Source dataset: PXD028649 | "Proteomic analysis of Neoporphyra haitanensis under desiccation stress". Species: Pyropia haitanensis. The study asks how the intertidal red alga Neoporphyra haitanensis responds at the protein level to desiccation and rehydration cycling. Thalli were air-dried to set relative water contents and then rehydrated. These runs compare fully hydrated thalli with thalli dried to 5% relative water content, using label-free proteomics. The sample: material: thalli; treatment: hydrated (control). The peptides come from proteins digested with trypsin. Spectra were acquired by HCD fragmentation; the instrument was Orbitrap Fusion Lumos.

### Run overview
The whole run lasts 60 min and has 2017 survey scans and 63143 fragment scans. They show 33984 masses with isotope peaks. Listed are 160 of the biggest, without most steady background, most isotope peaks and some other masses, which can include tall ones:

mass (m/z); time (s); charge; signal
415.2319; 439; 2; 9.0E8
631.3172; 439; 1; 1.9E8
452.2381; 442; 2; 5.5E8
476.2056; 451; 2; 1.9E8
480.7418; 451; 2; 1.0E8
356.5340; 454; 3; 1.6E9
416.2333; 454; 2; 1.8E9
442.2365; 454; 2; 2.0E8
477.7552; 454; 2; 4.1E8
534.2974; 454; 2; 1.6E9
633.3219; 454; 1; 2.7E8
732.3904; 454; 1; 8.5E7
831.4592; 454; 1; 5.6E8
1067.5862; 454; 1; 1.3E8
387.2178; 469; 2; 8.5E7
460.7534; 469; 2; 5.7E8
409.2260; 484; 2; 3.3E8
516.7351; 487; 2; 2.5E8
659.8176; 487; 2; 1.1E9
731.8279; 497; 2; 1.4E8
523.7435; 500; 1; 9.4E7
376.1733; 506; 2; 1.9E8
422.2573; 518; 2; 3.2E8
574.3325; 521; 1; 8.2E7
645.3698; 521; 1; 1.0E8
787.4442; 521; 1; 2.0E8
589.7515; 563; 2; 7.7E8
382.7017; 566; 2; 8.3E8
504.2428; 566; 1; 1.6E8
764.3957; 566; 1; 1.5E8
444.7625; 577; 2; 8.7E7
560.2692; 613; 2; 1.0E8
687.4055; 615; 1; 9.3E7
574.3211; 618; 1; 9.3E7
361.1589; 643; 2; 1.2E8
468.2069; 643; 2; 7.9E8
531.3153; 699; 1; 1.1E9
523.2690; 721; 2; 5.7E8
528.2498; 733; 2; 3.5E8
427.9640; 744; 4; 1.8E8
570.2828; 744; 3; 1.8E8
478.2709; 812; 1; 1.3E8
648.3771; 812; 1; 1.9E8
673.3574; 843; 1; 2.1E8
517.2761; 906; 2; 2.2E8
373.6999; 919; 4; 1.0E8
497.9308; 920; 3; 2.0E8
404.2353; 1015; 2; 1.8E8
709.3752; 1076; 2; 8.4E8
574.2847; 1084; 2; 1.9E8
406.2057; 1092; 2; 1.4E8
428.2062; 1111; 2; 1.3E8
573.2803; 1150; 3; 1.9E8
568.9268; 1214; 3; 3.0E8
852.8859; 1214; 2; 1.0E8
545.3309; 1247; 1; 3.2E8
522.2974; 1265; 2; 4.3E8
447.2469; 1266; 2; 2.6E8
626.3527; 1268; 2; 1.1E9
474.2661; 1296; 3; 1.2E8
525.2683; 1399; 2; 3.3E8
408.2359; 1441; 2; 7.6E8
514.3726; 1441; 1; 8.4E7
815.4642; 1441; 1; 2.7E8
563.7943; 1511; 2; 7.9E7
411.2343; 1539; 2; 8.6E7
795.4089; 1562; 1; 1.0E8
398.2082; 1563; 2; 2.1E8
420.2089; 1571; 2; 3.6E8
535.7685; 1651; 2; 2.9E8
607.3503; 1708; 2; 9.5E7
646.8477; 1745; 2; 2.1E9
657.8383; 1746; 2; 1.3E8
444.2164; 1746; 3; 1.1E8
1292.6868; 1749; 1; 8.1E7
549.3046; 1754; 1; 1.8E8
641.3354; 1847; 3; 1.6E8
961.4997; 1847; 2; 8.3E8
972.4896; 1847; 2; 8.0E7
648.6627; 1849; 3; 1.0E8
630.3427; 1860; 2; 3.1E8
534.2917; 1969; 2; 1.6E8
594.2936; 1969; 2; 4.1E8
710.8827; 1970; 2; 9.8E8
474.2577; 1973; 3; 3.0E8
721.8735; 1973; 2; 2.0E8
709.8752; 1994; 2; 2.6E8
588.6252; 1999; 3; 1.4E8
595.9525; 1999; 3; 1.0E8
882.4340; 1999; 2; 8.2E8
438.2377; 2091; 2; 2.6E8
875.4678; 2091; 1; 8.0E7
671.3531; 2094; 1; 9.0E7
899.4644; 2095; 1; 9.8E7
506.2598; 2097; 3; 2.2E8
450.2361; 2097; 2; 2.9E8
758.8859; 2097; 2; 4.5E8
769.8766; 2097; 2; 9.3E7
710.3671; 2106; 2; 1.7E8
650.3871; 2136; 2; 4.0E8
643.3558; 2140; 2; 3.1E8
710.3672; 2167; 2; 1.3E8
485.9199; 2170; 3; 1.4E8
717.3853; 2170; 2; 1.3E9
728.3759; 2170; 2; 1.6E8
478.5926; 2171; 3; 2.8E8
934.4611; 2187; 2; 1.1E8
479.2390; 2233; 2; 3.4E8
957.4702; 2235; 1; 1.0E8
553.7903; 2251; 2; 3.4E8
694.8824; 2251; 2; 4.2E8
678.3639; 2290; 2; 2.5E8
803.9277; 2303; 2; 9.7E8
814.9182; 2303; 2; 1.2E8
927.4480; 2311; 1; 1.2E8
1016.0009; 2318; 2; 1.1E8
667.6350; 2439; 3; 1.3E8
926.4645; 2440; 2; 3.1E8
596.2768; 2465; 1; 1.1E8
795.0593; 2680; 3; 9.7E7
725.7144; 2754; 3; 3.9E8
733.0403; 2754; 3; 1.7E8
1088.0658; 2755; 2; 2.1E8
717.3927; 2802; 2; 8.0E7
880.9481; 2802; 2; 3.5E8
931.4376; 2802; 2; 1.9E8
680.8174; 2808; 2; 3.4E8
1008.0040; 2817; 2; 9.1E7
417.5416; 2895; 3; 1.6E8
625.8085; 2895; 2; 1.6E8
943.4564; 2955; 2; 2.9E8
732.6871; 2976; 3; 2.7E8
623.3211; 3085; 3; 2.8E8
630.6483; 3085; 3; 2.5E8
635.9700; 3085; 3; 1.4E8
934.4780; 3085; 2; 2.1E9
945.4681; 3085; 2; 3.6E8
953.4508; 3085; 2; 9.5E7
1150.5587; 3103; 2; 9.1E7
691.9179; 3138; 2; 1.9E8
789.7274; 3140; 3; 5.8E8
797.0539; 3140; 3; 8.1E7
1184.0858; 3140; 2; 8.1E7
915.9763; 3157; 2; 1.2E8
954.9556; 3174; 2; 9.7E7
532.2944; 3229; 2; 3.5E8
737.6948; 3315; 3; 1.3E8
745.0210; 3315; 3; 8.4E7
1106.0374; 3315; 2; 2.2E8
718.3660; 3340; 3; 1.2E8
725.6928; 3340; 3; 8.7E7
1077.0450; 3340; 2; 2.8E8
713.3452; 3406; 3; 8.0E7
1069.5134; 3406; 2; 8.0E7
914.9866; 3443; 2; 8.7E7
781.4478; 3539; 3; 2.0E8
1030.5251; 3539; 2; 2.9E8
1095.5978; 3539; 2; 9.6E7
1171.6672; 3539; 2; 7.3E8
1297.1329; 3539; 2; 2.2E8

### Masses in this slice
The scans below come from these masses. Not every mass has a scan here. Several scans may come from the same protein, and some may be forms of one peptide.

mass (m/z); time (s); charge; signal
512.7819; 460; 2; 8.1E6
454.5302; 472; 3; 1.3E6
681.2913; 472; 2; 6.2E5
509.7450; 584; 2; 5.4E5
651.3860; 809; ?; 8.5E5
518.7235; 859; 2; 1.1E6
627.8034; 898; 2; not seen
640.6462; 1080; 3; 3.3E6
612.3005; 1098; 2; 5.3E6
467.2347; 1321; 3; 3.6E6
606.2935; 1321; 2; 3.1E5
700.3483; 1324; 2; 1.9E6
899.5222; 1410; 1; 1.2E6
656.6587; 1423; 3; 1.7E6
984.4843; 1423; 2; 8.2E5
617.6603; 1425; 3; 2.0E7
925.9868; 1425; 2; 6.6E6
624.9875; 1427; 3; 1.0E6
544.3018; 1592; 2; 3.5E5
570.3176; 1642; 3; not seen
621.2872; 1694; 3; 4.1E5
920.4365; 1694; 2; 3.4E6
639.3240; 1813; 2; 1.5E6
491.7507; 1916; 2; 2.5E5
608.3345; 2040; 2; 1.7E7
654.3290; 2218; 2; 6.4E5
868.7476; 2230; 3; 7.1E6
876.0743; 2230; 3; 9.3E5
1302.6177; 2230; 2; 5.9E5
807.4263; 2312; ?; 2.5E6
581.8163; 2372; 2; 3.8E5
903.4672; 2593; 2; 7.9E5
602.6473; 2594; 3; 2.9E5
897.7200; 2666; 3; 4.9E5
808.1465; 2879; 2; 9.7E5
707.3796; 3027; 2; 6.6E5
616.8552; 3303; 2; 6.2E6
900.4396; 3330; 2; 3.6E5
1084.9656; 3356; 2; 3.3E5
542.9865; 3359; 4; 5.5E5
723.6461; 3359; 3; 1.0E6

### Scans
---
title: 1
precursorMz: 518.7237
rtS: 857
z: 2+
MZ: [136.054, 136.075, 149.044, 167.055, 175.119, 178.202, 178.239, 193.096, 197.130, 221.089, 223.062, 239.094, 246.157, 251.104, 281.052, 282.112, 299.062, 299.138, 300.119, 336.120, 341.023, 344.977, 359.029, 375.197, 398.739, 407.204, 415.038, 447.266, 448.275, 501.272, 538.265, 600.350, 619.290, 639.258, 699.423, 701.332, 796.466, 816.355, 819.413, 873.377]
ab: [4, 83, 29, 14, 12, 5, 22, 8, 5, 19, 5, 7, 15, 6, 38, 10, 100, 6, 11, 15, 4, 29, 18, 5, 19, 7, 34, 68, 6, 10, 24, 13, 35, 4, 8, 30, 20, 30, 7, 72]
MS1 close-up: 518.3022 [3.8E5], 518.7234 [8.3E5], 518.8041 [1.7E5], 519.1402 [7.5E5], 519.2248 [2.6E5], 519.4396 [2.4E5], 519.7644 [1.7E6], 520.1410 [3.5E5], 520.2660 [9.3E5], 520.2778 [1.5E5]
Peaks accounted for: 175.119: y(1) +R | 246.157: y(2) +A | 375.197: y(3) +E | 538.265: y(4) +Y | 701.332: y(5) +Y | 816.355: y(6) +D | 873.377: y(7) +G | 221.089: b(2) +YG | 336.120: b(3) +D | 193.096: a(2) | 136.075: Y immonium
Suggested sequence: YGDYYEAR - 99%

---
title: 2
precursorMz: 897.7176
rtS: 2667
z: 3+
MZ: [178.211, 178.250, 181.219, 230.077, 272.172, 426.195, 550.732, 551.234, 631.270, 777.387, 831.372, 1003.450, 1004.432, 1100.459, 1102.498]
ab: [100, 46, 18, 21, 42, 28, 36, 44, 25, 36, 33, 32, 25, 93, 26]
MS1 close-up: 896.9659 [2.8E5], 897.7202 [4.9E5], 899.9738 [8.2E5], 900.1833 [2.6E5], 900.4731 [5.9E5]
Peaks accounted for: 272.172: y(2) +PR | 631.270: y(5) +DDE | 1100.459: y(10) | 550.732: y(10)++ | 230.077: b(2) +DN | 426.195: b(4)-H2O | 551.234: y(10)++ iso1
Suggested sequence: DNLTLWSSSDADVDAPGDAEDDEPR via the M+1 peak - 60%

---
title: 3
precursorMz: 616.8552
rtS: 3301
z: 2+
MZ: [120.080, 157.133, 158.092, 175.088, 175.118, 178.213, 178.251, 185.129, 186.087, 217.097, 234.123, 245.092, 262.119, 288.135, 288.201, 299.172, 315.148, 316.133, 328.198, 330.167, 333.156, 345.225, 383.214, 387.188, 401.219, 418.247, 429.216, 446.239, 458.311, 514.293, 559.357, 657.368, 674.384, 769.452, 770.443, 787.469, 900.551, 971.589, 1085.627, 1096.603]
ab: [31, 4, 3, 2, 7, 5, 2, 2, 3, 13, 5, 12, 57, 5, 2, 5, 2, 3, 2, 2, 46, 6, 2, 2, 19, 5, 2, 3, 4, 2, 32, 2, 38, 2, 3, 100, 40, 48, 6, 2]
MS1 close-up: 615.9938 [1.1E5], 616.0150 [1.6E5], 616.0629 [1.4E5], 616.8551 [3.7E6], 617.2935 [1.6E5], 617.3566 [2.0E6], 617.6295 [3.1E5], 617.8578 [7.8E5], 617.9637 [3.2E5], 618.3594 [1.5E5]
Peaks accounted for: 175.118: y(1) +R | 288.201: y(2) +I | 345.225: y(3) +G | 458.311: y(4) +L | 559.357: y(5) +T | 674.384: y(6) +D | 787.469: y(7) +L | 900.551: y(8) +I | 971.589: y(9) +A | 1085.627: y(10) +N | 262.119: b(2) +FN | 333.156: b(3) +A | 446.239: b(4) +I | 158.092: y(1)-NH3 | 328.198: y(3)-NH3 | 769.452: y(7)-H2O | 770.443: y(7)-NH3 | 245.092: b(2)-NH3 | 315.148: b(3)-H2O | 316.133: b(3)-NH3 | 429.216: b(4)-NH3 | 234.123: a(2) | 418.247: a(4) | 157.133: int(AI-CO) | 185.129: int(AI) | 186.087: int(NA) | 299.172: int(NAI) | 330.167: int(LDT) | 387.188: int(DTLG) | 120.080: F immonium
Suggested sequence: FNAILDTLGIR - 99%

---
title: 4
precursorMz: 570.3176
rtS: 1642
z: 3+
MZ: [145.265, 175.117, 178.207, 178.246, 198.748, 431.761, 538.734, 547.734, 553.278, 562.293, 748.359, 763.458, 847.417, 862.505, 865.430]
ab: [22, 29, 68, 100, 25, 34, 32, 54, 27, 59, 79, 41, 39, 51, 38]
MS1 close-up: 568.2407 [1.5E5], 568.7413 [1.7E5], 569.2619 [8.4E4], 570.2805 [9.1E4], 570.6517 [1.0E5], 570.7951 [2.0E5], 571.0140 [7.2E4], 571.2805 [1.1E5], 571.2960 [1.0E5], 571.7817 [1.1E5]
Peaks accounted for: 175.117: y(1) +R | 748.359: y(8) | 847.417: y(9) +V | 763.458: b(7) | 862.505: b(8) +V | 431.761: b(8)++
Suggested sequence: ARPPEVLVVGATGETGR - 75%

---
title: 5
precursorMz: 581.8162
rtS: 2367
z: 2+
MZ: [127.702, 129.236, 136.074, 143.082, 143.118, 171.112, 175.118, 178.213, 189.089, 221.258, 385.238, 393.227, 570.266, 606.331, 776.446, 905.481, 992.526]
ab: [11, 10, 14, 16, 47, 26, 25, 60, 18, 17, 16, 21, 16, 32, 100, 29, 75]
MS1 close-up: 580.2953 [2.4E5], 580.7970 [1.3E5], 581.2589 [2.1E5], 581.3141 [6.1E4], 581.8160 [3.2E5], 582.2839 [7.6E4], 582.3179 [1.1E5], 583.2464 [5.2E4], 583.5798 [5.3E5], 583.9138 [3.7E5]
Peaks accounted for: 175.118: y(1) +R | 393.227: y(3) +AF | 606.331: y(5) +NV | 776.446: y(7) +GL | 905.481: y(8) +E | 992.526: y(9) +S | 171.112: b(2) +GL | 143.118: a(2)
Suggested sequence: GLSEGLNVAFR - 50%; or GISEGLNVAFR - 45%
Mass alone cannot separate the I and L versions.

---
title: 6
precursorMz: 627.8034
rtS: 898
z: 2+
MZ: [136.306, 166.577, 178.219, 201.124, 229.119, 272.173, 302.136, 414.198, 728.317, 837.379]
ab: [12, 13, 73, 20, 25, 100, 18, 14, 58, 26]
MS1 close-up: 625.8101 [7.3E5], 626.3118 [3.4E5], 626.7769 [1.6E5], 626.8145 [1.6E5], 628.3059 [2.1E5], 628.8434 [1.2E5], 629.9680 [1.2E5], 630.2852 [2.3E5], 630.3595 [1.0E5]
Peaks accounted for: 272.173: y(2) +PR | 728.317: y(6) | 229.119: b(2) +VE | 414.198: b(4) +AN | 201.124: a(2)
Suggested sequence: VEANIPEDDPR - 90%

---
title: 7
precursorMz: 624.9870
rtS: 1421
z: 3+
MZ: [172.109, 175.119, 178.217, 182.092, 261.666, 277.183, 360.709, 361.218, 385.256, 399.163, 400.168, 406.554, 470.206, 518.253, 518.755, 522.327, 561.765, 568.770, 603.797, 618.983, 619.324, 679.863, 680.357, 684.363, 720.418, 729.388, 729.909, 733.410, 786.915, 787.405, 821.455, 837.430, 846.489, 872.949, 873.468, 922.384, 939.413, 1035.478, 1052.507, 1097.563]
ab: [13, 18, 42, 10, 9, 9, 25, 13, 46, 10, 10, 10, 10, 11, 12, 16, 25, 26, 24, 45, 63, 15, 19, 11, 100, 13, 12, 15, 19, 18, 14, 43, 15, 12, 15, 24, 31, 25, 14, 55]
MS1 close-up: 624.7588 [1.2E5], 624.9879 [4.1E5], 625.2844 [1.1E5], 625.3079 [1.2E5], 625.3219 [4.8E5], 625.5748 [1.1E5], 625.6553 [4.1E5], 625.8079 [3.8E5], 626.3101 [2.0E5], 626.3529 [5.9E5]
Peaks accounted for: 175.119: y(1) +R | 385.256: y(3) +PI | 261.666: y(4)++ +H | 720.418: y(6) +PT | 360.709: y(6)++ | 821.455: y(7) +T | 679.863: y(12)++ | 729.388: y(13)++ +V | 786.915: y(14)++ +D | 837.430: y(15)++ +T | 872.949: y(16)++ +A | 939.413: b(9) | 1052.507: b(10) +L | 182.092: b(2)-H2O | 922.384: b(9)-NH3 | 1035.478: b(10)-NH3 | 172.109: a(2) | 618.983: parent-H2O+++
Suggested sequence: QATDVATTELTPTHPIR with a sodium ion in place of a proton (+21.982 Da); the site is not settled - 90%

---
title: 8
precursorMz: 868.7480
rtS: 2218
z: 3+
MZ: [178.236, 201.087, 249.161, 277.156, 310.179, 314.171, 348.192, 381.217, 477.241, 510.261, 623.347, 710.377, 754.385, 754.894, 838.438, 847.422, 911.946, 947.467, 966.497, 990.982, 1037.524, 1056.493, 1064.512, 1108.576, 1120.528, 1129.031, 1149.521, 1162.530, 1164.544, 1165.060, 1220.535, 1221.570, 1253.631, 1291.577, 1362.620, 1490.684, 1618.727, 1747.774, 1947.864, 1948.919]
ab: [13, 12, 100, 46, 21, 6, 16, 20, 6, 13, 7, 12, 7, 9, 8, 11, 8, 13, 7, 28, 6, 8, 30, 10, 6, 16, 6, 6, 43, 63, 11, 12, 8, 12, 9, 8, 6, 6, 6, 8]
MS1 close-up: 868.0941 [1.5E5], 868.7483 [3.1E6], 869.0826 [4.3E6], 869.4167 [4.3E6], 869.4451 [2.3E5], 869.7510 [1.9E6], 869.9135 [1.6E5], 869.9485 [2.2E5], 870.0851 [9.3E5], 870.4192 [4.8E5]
Peaks accounted for: 310.179: y(2) +YK | 381.217: y(3) +A | 510.261: y(4) +E | 623.347: y(5) +L | 710.377: y(6) +S | 838.438: y(7) +Q | 966.497: y(8) +Q | 1037.524: y(9) +A | 1108.576: y(10) +A | 754.385: y(13)++ +RQD | 847.422: y(15)++ +AD | 911.946: y(16)++ +E | 947.467: y(17)++ +A | 990.982: y(18)++ +S | 1064.512: y(19)++ +F | 1129.031: y(20)++ +E | 1164.544: y(21)++ +A | 277.156: b(2) +YL | 348.192: b(3) +A | 477.241: b(4) +E | 1120.528: y(20)-NH3++ | 249.161: a(2) | 201.087: int(AE) | 314.171: int(LAE)
Suggested sequence: YLAEFSAEADRQDAAQQSLEAYK - 99%

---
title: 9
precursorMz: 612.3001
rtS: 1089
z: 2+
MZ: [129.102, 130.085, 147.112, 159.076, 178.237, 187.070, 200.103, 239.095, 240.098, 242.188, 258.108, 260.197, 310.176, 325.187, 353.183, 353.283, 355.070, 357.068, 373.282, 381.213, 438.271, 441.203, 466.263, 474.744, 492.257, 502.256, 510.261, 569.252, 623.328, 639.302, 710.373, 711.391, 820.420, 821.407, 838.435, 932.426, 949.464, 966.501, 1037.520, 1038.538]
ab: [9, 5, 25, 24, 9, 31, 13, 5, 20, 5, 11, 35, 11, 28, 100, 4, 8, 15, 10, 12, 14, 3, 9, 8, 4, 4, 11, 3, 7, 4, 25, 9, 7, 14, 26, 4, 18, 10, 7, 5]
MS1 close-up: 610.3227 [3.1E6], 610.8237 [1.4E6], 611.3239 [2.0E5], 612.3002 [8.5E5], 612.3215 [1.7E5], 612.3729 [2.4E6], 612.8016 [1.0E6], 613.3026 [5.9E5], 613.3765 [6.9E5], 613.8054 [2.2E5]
Against scan 8, this peptide measures about 1380.64 Da lighter. Shared peaks include scan 8's y(2), y(3), y(4), y(6), y(7), y(8) and y(9).
Peaks accounted for: 147.112: y(1) +K | 310.176: y(2) +Y | 381.213: y(3) +A | 510.261: y(4) +E | 623.328: y(5) +L | 710.373: y(6) +S | 838.435: y(7) +Q | 966.501: y(8) +Q | 1037.520: y(9) +A | 187.070: b(2) +DA | 258.108: b(3) +A | 129.102: y(1)-H2O | 130.085: y(1)-NH3 | 820.420: y(7)-H2O | 821.407: y(7)-NH3 | 949.464: y(8)-NH3 | 474.744: y(8)-H2O++ | 240.098: b(3)-H2O | 159.076: a(2) | 200.103: int(AQ)
Suggested sequence: DAAQQSLEAYK - 99%

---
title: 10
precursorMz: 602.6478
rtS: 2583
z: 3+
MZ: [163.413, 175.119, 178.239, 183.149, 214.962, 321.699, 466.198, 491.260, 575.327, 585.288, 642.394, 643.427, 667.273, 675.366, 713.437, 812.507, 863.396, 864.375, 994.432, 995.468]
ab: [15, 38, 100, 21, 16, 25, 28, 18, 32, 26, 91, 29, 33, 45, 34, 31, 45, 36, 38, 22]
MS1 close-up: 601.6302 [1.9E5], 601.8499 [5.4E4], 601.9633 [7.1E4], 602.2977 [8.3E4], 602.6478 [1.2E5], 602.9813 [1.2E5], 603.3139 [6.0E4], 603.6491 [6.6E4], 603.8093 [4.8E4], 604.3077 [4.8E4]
Peaks accounted for: 175.119: y(1) +R | 642.394: y(6) | 321.699: y(6)++ | 713.437: y(7) +A | 812.507: y(8) +V | 667.273: b(7) | 863.396: b(9) +PV | 994.432: b(10) +M
Suggested sequence: NPPDGGEPVMVAPLVSAR - 90%

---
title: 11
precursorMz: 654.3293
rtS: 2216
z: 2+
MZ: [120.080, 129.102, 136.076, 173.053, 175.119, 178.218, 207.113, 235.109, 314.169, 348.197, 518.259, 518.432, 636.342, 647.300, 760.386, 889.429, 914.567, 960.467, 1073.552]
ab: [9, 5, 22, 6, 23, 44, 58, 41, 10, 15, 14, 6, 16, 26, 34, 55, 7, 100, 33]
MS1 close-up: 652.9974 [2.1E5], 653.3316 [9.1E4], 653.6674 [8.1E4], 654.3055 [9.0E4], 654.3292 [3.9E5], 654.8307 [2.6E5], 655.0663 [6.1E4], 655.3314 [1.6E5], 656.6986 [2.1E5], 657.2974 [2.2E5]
Peaks accounted for: 175.119: y(1) +R | 518.259: y(4) +EVD | 647.300: y(5) +E | 760.386: y(6) +I | 889.429: y(7) +E | 960.467: y(8) +A | 1073.552: y(9) +L | 235.109: b(2) +AY | 348.197: b(3) +L | 207.113: a(2) | 314.169: int(LAE) | 136.076: Y immonium
Suggested sequence: AYLAEIEEVDR - 99%

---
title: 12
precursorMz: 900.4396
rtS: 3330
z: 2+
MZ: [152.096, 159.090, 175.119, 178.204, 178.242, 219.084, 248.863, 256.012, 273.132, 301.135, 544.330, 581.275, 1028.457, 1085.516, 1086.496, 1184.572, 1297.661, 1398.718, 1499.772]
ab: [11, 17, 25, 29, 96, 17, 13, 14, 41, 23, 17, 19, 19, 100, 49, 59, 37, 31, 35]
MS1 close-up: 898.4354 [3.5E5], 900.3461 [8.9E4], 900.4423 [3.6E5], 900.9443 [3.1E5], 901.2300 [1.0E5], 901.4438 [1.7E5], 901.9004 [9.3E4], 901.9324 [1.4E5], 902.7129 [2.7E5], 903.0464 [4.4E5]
Peaks accounted for: 175.119: y(1) +R | 581.275: y(5) | 1085.516: y(10) | 1184.572: y(11) +V | 1297.661: y(12) +L | 1398.718: y(13) +T | 1499.772: y(14) +T | 301.135: b(2) +NW | 273.132: a(2) | 159.090: W immonium
Suggested sequence: NWTTLVGSNFVGFSDR - 90%

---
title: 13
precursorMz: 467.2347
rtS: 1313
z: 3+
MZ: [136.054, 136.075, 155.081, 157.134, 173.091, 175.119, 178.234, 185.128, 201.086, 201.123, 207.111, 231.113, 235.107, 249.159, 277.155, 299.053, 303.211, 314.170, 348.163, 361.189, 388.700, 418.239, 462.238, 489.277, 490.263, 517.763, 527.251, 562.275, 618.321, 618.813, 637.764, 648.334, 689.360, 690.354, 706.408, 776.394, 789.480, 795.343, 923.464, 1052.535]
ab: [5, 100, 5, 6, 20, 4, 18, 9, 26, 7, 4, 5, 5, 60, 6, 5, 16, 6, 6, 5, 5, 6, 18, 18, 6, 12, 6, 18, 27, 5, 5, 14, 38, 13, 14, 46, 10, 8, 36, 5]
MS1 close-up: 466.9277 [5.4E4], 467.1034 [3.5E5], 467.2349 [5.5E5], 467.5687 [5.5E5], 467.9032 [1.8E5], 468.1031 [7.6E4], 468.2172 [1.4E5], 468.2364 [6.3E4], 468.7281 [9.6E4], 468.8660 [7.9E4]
Peaks accounted for: 303.211: y(2) +RK | 418.239: y(3) +D | 489.277: y(4) +A | 618.321: y(5) +E | 689.360: y(6) +A | 776.394: y(7) +S | 388.700: y(7)++ | 923.464: y(8) +F | 462.238: y(8)++ | 562.275: y(10)++ +AE | 618.813: y(11)++ +L | 277.155: b(2) +YL | 249.159: a(2) | 157.134: int(LA-CO) | 173.091: int(AE-CO) | 185.128: int(LA) | 201.086: int(AE) | 235.107: int(FS) | 314.170: int(LAE) | 136.075: Y immonium
Suggested sequence: YLAEFSAEADRK - 99%

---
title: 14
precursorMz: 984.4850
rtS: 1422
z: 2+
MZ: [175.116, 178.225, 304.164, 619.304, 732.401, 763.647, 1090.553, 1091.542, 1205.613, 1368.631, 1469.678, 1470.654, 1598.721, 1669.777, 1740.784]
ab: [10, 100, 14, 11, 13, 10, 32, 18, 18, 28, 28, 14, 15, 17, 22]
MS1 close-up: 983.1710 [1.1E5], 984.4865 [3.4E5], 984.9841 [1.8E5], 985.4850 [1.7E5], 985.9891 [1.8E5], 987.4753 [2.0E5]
Peaks accounted for: 175.116: y(1) +R | 304.164: y(2) +E | 619.304: y(5) +SVE | 732.401: y(6) +L | 1090.553: y(10) | 1368.631: y(12) +YD | 1469.678: y(13) +T | 1598.721: y(14) +E | 1669.777: y(15) +A | 1740.784: y(16) +A
Suggested sequence: KVAAETYDGTAELSVEER - 99%

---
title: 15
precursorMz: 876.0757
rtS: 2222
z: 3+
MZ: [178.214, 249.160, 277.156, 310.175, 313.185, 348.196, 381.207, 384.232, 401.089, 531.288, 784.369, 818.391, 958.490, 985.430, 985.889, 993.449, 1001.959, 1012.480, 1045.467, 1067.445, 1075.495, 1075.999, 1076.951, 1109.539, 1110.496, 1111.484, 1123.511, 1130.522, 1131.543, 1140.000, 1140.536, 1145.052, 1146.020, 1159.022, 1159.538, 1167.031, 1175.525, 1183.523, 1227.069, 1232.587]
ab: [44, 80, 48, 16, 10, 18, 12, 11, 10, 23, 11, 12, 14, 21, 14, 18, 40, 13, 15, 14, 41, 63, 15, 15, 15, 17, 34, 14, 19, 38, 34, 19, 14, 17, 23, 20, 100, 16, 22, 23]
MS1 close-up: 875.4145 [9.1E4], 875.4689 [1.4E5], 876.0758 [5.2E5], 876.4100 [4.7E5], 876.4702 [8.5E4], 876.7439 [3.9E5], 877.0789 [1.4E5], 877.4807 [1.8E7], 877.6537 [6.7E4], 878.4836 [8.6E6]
Peaks accounted for: 310.175: y(2) +YK | 381.207: y(3) +A | 1001.959: y(18)++ | 1075.495: y(19)++ +F | 1140.000: y(20)++ +E | 1175.525: y(21)++ +A | 277.156: b(2) +YL | 348.196: b(3) +A | 784.369: b(14)++ | 1123.511: b(20)++ | 1159.022: b(21)++ +A | 993.449: y(18)-NH3++ | 1167.031: y(21)-NH3++ | 249.160: a(2) | 1075.999: y(19)++ iso1
Suggested sequence: YLAEFSAEADRQDAAQQSLEAYK and a sodium ion in place of a proton (+21.982 Da), position not fixed by the fragments - 40%

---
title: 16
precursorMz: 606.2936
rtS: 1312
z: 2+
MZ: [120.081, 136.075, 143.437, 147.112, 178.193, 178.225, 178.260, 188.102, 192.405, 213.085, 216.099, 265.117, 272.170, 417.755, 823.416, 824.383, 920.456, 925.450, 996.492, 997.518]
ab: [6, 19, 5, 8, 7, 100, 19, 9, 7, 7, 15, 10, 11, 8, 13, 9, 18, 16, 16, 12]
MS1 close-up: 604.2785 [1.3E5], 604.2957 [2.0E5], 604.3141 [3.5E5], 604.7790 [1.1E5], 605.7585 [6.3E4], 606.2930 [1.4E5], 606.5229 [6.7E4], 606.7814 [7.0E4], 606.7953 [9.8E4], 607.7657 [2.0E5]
Peaks accounted for: 147.112: y(1) +K | 925.450: y(8) | 996.492: y(9) +A | 216.099: b(2) +NT | 188.102: a(2)
Suggested sequence: NTATSSMQLMK - 85%

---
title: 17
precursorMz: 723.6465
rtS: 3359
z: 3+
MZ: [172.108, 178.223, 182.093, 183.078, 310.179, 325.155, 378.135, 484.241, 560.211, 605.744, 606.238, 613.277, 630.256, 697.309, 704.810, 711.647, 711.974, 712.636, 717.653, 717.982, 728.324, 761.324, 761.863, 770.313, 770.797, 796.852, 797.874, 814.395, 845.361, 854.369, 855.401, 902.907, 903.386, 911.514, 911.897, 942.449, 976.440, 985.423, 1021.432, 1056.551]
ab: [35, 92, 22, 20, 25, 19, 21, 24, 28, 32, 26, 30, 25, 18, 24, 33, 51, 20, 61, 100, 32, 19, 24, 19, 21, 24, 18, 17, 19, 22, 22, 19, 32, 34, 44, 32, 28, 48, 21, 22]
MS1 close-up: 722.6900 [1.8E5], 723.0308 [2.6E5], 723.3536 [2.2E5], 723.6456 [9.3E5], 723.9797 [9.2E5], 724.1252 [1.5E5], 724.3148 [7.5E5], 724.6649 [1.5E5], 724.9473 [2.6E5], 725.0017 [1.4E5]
Peaks accounted for: 310.179: y(2) +YK | 484.241: y(4) +SS | 613.277: y(5) +E | 728.324: y(6) +D | 942.449: y(8) +TL | 704.810: y(12)++ | 761.324: y(13)++ +I | 796.852: y(14)++ +A | 854.369: y(15)++ +D | 911.897: y(16)++ +D | 985.423: y(17)++ +F | 845.361: y(15)-H2O++ | 903.386: y(16)-NH3++ | 182.093: b(2)-H2O | 183.078: b(2)-NH3 | 560.211: b(5)-NH3 | 630.256: b(6)-H2O | 172.108: a(2) | 717.653: parent-H2O+++ | 717.982: parent-NH3+++
Suggested sequence: QAFDDAIAELDTLDESSYK, carrying a calcium ion in place of two protons (+37.947 Da) at an undetermined site - 90%

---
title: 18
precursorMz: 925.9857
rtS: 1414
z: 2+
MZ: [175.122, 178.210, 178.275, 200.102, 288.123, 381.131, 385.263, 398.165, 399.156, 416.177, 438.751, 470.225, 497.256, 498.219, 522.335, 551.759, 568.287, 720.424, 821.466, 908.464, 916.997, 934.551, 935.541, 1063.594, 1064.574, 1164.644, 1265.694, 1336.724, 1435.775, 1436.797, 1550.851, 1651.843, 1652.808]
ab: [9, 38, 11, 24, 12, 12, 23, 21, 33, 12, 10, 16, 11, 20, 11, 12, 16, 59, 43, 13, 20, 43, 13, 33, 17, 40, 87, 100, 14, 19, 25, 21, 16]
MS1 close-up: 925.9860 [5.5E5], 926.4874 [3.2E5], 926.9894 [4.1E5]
Against scan 7, this peptide measures about 21.98 Da lighter. Shared peaks include that scan's y(1), y(3), y(6) and y(7).
Peaks accounted for: 175.122: y(1) +R | 385.263: y(3) +PI | 720.424: y(6) +PTH | 821.466: y(7) +T | 934.551: y(8) +L | 1063.594: y(9) +E | 1164.644: y(10) +T | 1265.694: y(11) +T | 1336.724: y(12) +A | 1435.775: y(13) +V | 1651.843: y(15) +TD | 200.102: b(2) +QA | 416.177: b(4) +TD | 398.165: b(4)-H2O | 399.156: b(4)-NH3 | 498.219: b(5)-NH3 | 916.997: parent-H2O++ | 288.123: int(ATD)
Suggested sequence: QATDVATTELTPTHPIR - 99%

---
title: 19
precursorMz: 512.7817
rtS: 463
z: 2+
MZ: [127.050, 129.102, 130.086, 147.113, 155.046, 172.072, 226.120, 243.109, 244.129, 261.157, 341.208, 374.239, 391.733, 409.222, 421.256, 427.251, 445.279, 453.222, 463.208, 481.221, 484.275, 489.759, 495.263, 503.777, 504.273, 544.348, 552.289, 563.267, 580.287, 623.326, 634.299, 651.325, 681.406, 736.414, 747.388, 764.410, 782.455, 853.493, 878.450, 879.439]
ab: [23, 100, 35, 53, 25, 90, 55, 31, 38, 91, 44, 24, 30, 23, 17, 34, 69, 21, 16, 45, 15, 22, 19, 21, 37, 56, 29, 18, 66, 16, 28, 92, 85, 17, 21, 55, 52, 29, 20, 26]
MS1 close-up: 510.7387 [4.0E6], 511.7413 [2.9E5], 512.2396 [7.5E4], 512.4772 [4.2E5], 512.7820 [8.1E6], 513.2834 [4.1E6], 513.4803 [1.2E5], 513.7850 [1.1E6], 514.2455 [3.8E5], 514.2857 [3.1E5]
Peaks accounted for: 147.113: y(1) +K | 261.157: y(2) +N | 374.239: y(3) +I | 445.279: y(4) +A | 544.348: y(5) +V | 681.406: y(6) +H | 341.208: y(6)++ | 782.455: y(7) +T | 391.733: y(7)++ | 853.493: y(8) +A | 427.251: y(8)++ | 484.275: y(9)++ +N | 172.072: b(2) +GN | 243.109: b(3) +A | 481.221: b(5) +TH | 580.287: b(6) +V | 651.325: b(7) +A | 764.410: b(8) +I | 878.450: b(9) +N | 129.102: y(1)-H2O | 130.086: y(1)-NH3 | 244.129: y(2)-NH3 | 155.046: b(2)-NH3 | 463.208: b(5)-H2O | 563.267: b(6)-NH3 | 634.299: b(7)-NH3 | 747.388: b(8)-NH3 | 453.222: a(5) | 552.289: a(6) | 623.326: a(7) | 736.414: a(8) | 503.777: parent-H2O++ | 504.273: parent-NH3++ | 409.222: int(ATHV) | 421.256: int(HVAI)
Suggested sequence: GNATHVAINK - 99%

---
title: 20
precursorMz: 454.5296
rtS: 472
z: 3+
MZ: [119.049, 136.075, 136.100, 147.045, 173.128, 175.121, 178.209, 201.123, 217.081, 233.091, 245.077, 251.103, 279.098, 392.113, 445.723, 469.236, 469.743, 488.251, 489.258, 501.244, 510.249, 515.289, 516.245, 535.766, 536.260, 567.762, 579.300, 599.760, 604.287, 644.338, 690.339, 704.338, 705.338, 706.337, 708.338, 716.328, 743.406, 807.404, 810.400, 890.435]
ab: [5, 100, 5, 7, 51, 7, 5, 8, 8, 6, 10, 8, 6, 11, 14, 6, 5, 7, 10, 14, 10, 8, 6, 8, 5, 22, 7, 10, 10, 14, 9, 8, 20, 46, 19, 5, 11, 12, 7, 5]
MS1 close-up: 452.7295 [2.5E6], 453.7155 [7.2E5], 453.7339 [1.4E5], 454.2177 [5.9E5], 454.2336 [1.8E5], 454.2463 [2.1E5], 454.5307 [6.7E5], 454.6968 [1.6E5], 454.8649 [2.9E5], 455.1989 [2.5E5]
Peaks accounted for: 579.300: y(4) | 708.338: y(5) +E | 807.404: y(6) +V | 599.760: y(9)++ +DEM(ox) | 279.098: b(2) +YD | 644.338: y(5)-CH4SO | 743.406: y(6)-CH4SO | 567.762: y(9)-CH4SO++ | 251.103: a(2) | 392.113: int(DEM(ox)) | 136.075: Y immonium
Suggested sequence: YDEM(ox)VEEM(ox)RK - 99%

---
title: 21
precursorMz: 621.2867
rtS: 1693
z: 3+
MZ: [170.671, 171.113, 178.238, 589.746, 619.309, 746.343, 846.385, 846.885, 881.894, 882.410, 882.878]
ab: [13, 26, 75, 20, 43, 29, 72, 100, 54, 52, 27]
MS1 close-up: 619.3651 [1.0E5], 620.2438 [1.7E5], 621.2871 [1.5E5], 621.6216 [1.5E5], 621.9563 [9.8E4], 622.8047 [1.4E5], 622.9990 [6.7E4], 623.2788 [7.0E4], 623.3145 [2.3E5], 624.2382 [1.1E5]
Peaks accounted for: 619.309: y(5) | 746.343: y(13)++ | 846.385: y(15)++ +AE | 881.894: y(16)++ +A | 171.113: b(2) +VA | 846.885: y(15)++ iso1
Suggested sequence: VAAETYDGTAELSVEER with a sodium ion in place of a proton (+21.982 Da) (unlocalised) - 40%

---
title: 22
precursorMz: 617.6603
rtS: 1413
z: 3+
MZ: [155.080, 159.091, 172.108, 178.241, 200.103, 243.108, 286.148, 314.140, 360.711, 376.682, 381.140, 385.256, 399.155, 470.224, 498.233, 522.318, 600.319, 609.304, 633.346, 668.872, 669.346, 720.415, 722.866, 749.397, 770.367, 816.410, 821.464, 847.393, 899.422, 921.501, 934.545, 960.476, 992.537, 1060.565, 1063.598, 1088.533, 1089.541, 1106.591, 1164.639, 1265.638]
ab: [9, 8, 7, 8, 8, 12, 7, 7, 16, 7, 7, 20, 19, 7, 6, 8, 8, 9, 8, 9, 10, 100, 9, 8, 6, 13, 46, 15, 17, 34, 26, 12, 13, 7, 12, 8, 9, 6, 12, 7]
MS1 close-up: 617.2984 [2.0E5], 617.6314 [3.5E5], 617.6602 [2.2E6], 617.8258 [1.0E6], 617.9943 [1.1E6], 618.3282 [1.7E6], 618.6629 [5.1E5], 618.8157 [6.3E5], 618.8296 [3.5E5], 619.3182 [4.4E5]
Same neutral mass as scan 18, at another charge and at about the same time. Shared peaks include that scan's b(2), y(3), y(6), y(7), y(8), y(9) and y(10).
Peaks accounted for: 385.256: y(3) +PIR | 522.318: y(4) +H | 720.415: y(6) +PT | 360.711: y(6)++ | 821.464: y(7) +T | 934.545: y(8) +L | 1063.598: y(9) +E | 1164.639: y(10) +T | 633.346: y(11)++ +T | 668.872: y(12)++ +A | 200.103: b(2) +QA | 399.155: b(4)-NH3 | 770.367: b(8)-H2O | 899.422: b(9)-H2O | 172.108: a(2)
Suggested sequence: QATDVATTELTPTHPIR - 99%

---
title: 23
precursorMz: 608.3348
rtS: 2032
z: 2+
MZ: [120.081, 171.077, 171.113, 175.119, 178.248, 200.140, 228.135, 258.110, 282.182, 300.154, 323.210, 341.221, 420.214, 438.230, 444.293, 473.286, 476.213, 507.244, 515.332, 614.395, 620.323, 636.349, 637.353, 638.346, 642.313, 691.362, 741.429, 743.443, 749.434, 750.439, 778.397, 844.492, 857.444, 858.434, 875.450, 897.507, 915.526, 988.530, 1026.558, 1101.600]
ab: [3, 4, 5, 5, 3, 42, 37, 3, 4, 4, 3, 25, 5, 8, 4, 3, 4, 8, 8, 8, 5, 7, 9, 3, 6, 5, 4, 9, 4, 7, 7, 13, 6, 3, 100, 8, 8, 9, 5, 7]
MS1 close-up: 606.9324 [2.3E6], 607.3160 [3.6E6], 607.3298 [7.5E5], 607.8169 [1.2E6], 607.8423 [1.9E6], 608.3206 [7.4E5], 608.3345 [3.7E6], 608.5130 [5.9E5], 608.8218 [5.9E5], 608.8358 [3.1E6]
Peaks accounted for: 420.214: y(4) | 507.244: y(5) +S | 620.323: y(6) +L | 691.362: y(7) +A | 778.397: y(8) +S | 875.450: y(9) +P | 438.230: y(9)++ | 988.530: y(10) +I | 1101.600: y(11) +L | 228.135: b(2) +NL | 341.221: b(3) +I | 857.444: y(9)-H2O | 858.434: y(9)-NH3 | 323.210: b(3)-H2O | 200.140: a(2)
Suggested sequence: NLIPSALSGESK - 99%

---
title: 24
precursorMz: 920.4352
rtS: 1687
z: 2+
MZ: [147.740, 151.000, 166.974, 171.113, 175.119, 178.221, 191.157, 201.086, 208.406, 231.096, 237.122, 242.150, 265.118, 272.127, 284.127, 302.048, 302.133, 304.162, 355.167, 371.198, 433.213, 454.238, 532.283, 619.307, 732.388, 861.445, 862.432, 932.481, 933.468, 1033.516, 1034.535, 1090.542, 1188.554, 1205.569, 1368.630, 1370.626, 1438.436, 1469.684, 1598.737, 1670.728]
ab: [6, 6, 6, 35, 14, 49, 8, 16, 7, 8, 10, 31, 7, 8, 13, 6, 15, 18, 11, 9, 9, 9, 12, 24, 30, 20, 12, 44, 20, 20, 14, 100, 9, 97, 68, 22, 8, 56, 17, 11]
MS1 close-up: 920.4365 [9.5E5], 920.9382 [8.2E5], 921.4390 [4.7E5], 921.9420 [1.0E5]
Against scan 14, this peptide measures about 128.10 Da lighter. Recurring here: that scan's y(1), y(2), y(5), y(6), y(10), y(12), y(13) and y(14).
Peaks accounted for: 175.119: y(1) +R | 304.162: y(2) +E | 619.307: y(5) +SVE | 732.388: y(6) +L | 861.445: y(7) +E | 932.481: y(8) +A | 1033.516: y(9) +T | 1090.542: y(10) +G | 1205.569: y(11) +D | 1368.630: y(12) +Y | 1469.684: y(13) +T | 1598.737: y(14) +E | 171.113: b(2) +VA | 242.150: b(3) +A | 371.198: b(4) +E | 1188.554: y(11)-NH3 | 454.238: b(5)-H2O | 201.086: int(AE) | 237.122: int(TY-CO) | 265.118: int(TY) | 272.127: int(AAE)
Suggested sequence: VAAETYDGTAELSVEER - 99%

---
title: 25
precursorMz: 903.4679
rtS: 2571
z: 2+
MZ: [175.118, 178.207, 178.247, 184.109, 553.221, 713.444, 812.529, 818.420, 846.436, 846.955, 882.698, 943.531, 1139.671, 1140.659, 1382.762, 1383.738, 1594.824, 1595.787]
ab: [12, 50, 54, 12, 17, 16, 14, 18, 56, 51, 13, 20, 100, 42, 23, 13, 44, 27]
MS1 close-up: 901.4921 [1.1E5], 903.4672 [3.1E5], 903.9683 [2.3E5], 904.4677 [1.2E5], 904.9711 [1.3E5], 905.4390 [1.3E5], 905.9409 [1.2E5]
Peaks accounted for: 175.118: y(1) +R | 713.444: y(7) | 943.531: y(9) +MV | 1139.671: y(11) +PV | 1382.762: y(14) +GGE | 1594.824: y(16) +PD | 846.436: y(17)++ +P | 184.109: a(2) | 553.221: int(PPDGGE)
Suggested sequence: NPPDGGEPVMVAPLVSAR - 90%

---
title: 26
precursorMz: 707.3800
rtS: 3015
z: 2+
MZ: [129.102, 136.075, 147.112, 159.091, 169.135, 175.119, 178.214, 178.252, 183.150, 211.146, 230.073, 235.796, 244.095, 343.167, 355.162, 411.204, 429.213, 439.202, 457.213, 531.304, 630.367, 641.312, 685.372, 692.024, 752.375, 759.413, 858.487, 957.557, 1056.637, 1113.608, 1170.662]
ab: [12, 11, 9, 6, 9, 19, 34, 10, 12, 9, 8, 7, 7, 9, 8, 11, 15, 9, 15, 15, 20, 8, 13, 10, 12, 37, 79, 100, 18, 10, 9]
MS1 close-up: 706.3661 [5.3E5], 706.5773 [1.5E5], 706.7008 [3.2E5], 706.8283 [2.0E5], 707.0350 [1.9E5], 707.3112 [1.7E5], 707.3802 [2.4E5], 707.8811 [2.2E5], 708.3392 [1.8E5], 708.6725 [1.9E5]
Peaks accounted for: 175.119: y(1) +R | 531.304: y(4) +GWL | 630.367: y(5) +V | 759.413: y(6) +E | 858.487: y(7) +V | 957.557: y(8) +V | 1056.637: y(9) +V | 1170.662: y(11) +GG | 244.095: b(3) +GAD | 457.213: b(6) +GGV | 439.202: b(6)-H2O | 429.213: a(6) | 159.091: W immonium
Suggested sequence: GADGGVVVEVGWLR - 99%

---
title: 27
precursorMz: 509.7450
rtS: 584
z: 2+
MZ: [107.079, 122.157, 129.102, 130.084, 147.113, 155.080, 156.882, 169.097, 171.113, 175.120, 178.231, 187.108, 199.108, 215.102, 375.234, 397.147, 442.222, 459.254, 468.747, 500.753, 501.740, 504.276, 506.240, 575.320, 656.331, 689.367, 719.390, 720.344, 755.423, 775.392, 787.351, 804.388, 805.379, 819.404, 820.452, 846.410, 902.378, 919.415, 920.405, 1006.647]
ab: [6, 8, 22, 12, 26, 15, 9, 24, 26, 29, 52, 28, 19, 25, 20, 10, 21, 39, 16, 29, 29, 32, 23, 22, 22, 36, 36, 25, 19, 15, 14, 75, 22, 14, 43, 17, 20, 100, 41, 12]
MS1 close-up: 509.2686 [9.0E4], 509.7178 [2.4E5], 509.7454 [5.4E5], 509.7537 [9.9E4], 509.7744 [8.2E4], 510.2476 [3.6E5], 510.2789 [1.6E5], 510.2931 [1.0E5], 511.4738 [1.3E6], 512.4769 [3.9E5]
Peaks accounted for: 175.120: y(1) +R | 375.234: y(3) +SI | 504.276: y(4) +E | 575.320: y(5) +A | 689.367: y(6) +N | 804.388: y(7) +D | 919.415: y(8) +D | 215.102: b(2) +VD | 787.351: y(7)-NH3 | 902.378: y(8)-NH3 | 187.108: a(2)
Suggested sequence: VDDNAESIR - 99%

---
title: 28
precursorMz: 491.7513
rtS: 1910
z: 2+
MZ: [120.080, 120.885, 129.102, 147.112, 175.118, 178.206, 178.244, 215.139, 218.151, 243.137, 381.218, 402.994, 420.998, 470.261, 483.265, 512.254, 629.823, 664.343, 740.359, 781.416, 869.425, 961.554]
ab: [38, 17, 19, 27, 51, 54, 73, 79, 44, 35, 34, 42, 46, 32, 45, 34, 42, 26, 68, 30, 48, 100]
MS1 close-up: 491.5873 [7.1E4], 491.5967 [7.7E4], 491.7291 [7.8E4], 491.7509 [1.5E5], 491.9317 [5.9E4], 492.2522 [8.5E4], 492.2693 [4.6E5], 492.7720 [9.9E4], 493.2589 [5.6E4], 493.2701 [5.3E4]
Peaks accounted for: 147.112: y(1) +K | 218.151: y(2) +A | 381.218: y(3) +Y | 512.254: y(4) +M | 740.359: y(6) +LD | 243.137: b(2) +IE | 129.102: y(1)-H2O | 215.139: a(2)
Suggested sequence: IELDMYAK - 95%

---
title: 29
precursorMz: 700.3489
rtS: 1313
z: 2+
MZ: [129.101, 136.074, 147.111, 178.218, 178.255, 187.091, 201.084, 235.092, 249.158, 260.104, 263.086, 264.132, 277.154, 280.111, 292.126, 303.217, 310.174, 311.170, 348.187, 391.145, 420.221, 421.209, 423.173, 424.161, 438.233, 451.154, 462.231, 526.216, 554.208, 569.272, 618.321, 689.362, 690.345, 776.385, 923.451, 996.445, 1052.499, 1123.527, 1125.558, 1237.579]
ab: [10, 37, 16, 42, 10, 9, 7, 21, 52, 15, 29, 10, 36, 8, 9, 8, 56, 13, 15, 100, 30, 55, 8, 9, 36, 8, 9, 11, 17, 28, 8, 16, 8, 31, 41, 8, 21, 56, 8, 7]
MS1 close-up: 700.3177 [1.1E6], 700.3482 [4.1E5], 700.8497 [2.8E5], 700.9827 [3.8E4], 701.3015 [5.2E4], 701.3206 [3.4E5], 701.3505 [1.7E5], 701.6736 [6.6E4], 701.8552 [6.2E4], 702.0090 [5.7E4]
The same neutral mass as scan 13, in a different charge state and at about the same time. Shared peaks include scan 13's b(2), y(2), y(5), y(6), y(7), y(8) and y(8)++.
Peaks accounted for: 147.111: y(1) +K | 303.217: y(2) +R | 618.321: y(5) +EAD | 689.362: y(6) +A | 776.385: y(7) +S | 923.451: y(8) +F | 462.231: y(8)++ | 1052.499: y(9) +E | 1123.527: y(10) +A | 277.154: b(2) +YL | 348.187: b(3) +A | 129.101: y(1)-H2O | 249.158: a(2) | 136.074: Y immonium
Suggested sequence: YLAEFSAEADRK - 99%

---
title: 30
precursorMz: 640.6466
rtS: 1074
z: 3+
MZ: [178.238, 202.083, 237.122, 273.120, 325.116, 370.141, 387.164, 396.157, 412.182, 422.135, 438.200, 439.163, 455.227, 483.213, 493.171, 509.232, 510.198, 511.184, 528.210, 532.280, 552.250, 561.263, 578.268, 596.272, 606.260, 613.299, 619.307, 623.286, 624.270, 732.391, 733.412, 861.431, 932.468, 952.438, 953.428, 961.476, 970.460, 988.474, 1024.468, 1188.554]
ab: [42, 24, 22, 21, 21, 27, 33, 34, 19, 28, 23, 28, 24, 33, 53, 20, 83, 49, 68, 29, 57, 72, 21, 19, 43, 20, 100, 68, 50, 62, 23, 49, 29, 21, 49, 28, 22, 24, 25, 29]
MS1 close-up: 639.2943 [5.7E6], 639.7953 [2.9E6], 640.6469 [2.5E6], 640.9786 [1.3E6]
Peaks accounted for: 532.280: y(4) | 619.307: y(5) +S | 732.391: y(6) +L | 861.431: y(7) +E | 932.468: y(8) +A | 988.474: b(10) | 1188.554: b(12) +AE | 970.460: b(10)-H2O
Suggested sequence: KVAAETDDGTAELSVEER - 90%

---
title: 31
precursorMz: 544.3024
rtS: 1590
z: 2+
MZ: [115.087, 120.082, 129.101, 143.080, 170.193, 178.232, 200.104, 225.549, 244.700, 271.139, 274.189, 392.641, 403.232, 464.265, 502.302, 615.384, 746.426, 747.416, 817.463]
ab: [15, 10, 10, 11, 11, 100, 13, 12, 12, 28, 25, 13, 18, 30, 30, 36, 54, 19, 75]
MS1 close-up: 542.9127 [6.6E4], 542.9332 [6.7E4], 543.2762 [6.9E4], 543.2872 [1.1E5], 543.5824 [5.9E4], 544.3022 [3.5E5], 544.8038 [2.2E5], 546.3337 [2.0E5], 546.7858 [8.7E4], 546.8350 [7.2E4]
Peaks accounted for: 274.189: y(2) +VR | 403.232: y(3) +E | 502.302: y(4) +V | 615.384: y(5) +I | 746.426: y(6) +M | 817.463: y(7) +A | 143.080: b(2) +AA | 271.139: b(3) +Q | 464.265: y(8)-H2O++ | 115.087: a(2) | 200.104: int(AQ)
Suggested sequence: AAQAMIVEVR - 99%

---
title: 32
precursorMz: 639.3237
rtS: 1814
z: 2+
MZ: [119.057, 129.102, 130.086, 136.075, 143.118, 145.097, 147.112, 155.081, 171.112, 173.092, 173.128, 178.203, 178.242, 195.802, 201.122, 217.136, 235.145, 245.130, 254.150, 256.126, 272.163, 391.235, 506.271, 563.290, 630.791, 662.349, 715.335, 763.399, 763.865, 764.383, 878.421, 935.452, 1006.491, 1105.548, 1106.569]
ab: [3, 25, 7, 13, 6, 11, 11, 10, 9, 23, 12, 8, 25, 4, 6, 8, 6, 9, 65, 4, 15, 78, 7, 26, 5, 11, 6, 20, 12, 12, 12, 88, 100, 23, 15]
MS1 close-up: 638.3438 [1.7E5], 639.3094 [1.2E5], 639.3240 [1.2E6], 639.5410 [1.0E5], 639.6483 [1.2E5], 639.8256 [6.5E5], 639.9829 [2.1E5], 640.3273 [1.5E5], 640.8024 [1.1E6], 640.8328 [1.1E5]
Peaks accounted for: 147.112: y(1) +K | 391.235: y(3) +PF | 506.271: y(4) +D | 563.290: y(5) +G | 662.349: y(6) +V | 763.399: y(7) +T | 878.421: y(8) +D | 935.452: y(9) +G | 1006.491: y(10) +A | 1105.548: y(11) +V | 173.092: b(2) +AT | 272.163: b(3) +V | 129.102: y(1)-H2O | 130.086: y(1)-NH3 | 155.081: b(2)-H2O | 254.150: b(3)-H2O | 145.097: a(2) | 143.118: int(VA-CO) | 171.112: int(VA) | 217.136: int(PF-CO) | 245.130: int(PF)
Suggested sequence: ATVAGDTVGDPFK - 99%

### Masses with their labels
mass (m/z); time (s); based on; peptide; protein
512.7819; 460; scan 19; GNATHVAINK; Uncharacterized protein (A0ACC3BJH8)
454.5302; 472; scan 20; YDEM(ox)VEEM(ox)RK; Uncharacterized protein (A0ACC3BJH8)
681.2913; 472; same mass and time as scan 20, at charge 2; YDEM(ox)VEEM(ox)RK; Uncharacterized protein (A0ACC3BJH8)
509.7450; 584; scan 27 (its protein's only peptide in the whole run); VDDNAESIR; Uncharacterized protein (A0ACC3BSY9) (rests on one peptide)
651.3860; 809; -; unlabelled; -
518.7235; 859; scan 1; YGDYYEAR; Uncharacterized protein (A0ACC3BPB0)
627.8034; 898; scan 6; VEANIPEDDPR; Uncharacterized protein (A0ACC3BQM9)
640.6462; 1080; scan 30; KVAAETDDGTAELSVEER; Uncharacterized protein (A0ACC3BJH8)
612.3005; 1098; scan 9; DAAQQSLEAYK; Uncharacterized protein (A0ACC3BJH8)
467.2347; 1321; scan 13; YLAEFSAEADRK; Uncharacterized protein (A0ACC3BJH8)
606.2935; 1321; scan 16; NTATSSMQLMK; Uncharacterized protein (A0ACC3CI63)
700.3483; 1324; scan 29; YLAEFSAEADRK; Uncharacterized protein (A0ACC3BJH8)
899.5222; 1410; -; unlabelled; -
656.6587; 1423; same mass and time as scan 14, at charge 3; KVAAETYDGTAELSVEER; a variant or close relative of Uncharacterized protein (A0ACC3BJH8)
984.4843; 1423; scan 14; KVAAETYDGTAELSVEER; a variant or close relative of Uncharacterized protein (A0ACC3BJH8)
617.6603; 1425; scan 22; QATDVATTELTPTHPIR; Uncharacterized protein (A0ACC3BJH8)
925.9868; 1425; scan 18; QATDVATTELTPTHPIR; Uncharacterized protein (A0ACC3BJH8)
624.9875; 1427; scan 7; QATDVATTELTPTHPIR, carrying a sodium ion in place of a proton (+21.982 Da) at an undetermined site; Uncharacterized protein (A0ACC3BJH8)
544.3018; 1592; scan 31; AAQAMIVEVR; Uncharacterized protein (A0ACC3BQM9)
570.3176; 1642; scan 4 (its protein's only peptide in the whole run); ARPPEVLVVGATGETGR (uncertain); Uncharacterized protein (A0ACC3BXH1), if the peptide is right (rests on one peptide)
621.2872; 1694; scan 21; VAAETYDGTAELSVEER plus a sodium ion in place of a proton (+21.982 Da), site not determined (only a guess); a variant or close relative of Uncharacterized protein (A0ACC3BJH8), if the peptide is right
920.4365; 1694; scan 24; VAAETYDGTAELSVEER; a variant or close relative of Uncharacterized protein (A0ACC3BJH8)
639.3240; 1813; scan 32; ATVAGDTVGDPFK; Uncharacterized protein (A0ACC3BQM9)
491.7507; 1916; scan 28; IELDMYAK; Uncharacterized protein (A0ACC3CI63)
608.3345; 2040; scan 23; NLIPSALSGESK; Uncharacterized protein (A0ACC3BJH8)
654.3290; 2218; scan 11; AYLAEIEEVDR; Uncharacterized protein (A0ACC3CI63)
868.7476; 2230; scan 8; YLAEFSAEADRQDAAQQSLEAYK; a variant or close relative of Uncharacterized protein (A0ACC3BJH8)
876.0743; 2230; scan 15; YLAEFSAEADRQDAAQQSLEAYK and a sodium ion in place of a proton (+21.982 Da), position not fixed by the fragments (only a guess); a variant or close relative of Uncharacterized protein (A0ACC3BJH8), if the peptide is right
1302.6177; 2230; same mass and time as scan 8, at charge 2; YLAEFSAEADRQDAAQQSLEAYK; a variant or close relative of Uncharacterized protein (A0ACC3BJH8)
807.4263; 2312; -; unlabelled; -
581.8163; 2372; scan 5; GLSEGLNVAFR (I or L uncertain); Uncharacterized protein (A0ACC3BQM9)
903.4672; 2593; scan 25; NPPDGGEPVMVAPLVSAR; Uncharacterized protein (A0ACC3BQM9)
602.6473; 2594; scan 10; NPPDGGEPVMVAPLVSAR; Uncharacterized protein (A0ACC3BQM9)
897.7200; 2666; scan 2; DNLTLWSSSDADVDAPGDAEDDEPR via the M+1 peak (uncertain); Uncharacterized protein (A0ACC3BJH8), if the peptide is right
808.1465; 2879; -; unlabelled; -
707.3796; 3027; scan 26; GADGGVVVEVGWLR; Uncharacterized protein (A0ACC3BKH0)
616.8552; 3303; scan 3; FNAILDTLGIR; Uncharacterized protein (A0ACC3BIB1)
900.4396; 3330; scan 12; NWTTLVGSNFVGFSDR; Uncharacterized protein (A0ACC3CI63)
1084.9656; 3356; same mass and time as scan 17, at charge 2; QAFDDAIAELDTLDESSYK with a calcium ion in place of two protons (+37.947 Da); the site is not settled; Uncharacterized protein (A0ACC3BJH8)
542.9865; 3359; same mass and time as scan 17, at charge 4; QAFDDAIAELDTLDESSYK with a calcium ion in place of two protons (+37.947 Da); the site is not settled; Uncharacterized protein (A0ACC3BJH8)
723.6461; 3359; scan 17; QAFDDAIAELDTLDESSYK + a calcium ion in place of two protons (+37.947 Da) (site open); Uncharacterized protein (A0ACC3BJH8)

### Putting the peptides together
- Scans 5, 6, 10, 25, 31 and 32: 5 peptides of Uncharacterized protein (I4F81_002885, A0ACC3BQM9, Pyropia yezoensis). These scans cover residues 224-234, 299-309, 760-769, 877-889 and 988-1005 of its 1074 residues.
- Scans 7, 8, 9, 13, 14, 17, 18, 19, 20, 22, 23, 24, 29 and 30: 11 peptides of Uncharacterized protein (I4F81_000676, A0ACC3BJH8, Pyropia yezoensis) or of its close relatives. Scans 2, 15 and 21 may belong here too.
- Scans 11, 12, 16 and 28: 4 peptides of Uncharacterized protein (I4F81_012101, A0ACC3CI63, Pyropia yezoensis). These scans cover residues 49-64, 81-91, 113-123 and 134-141 of its 401 residues.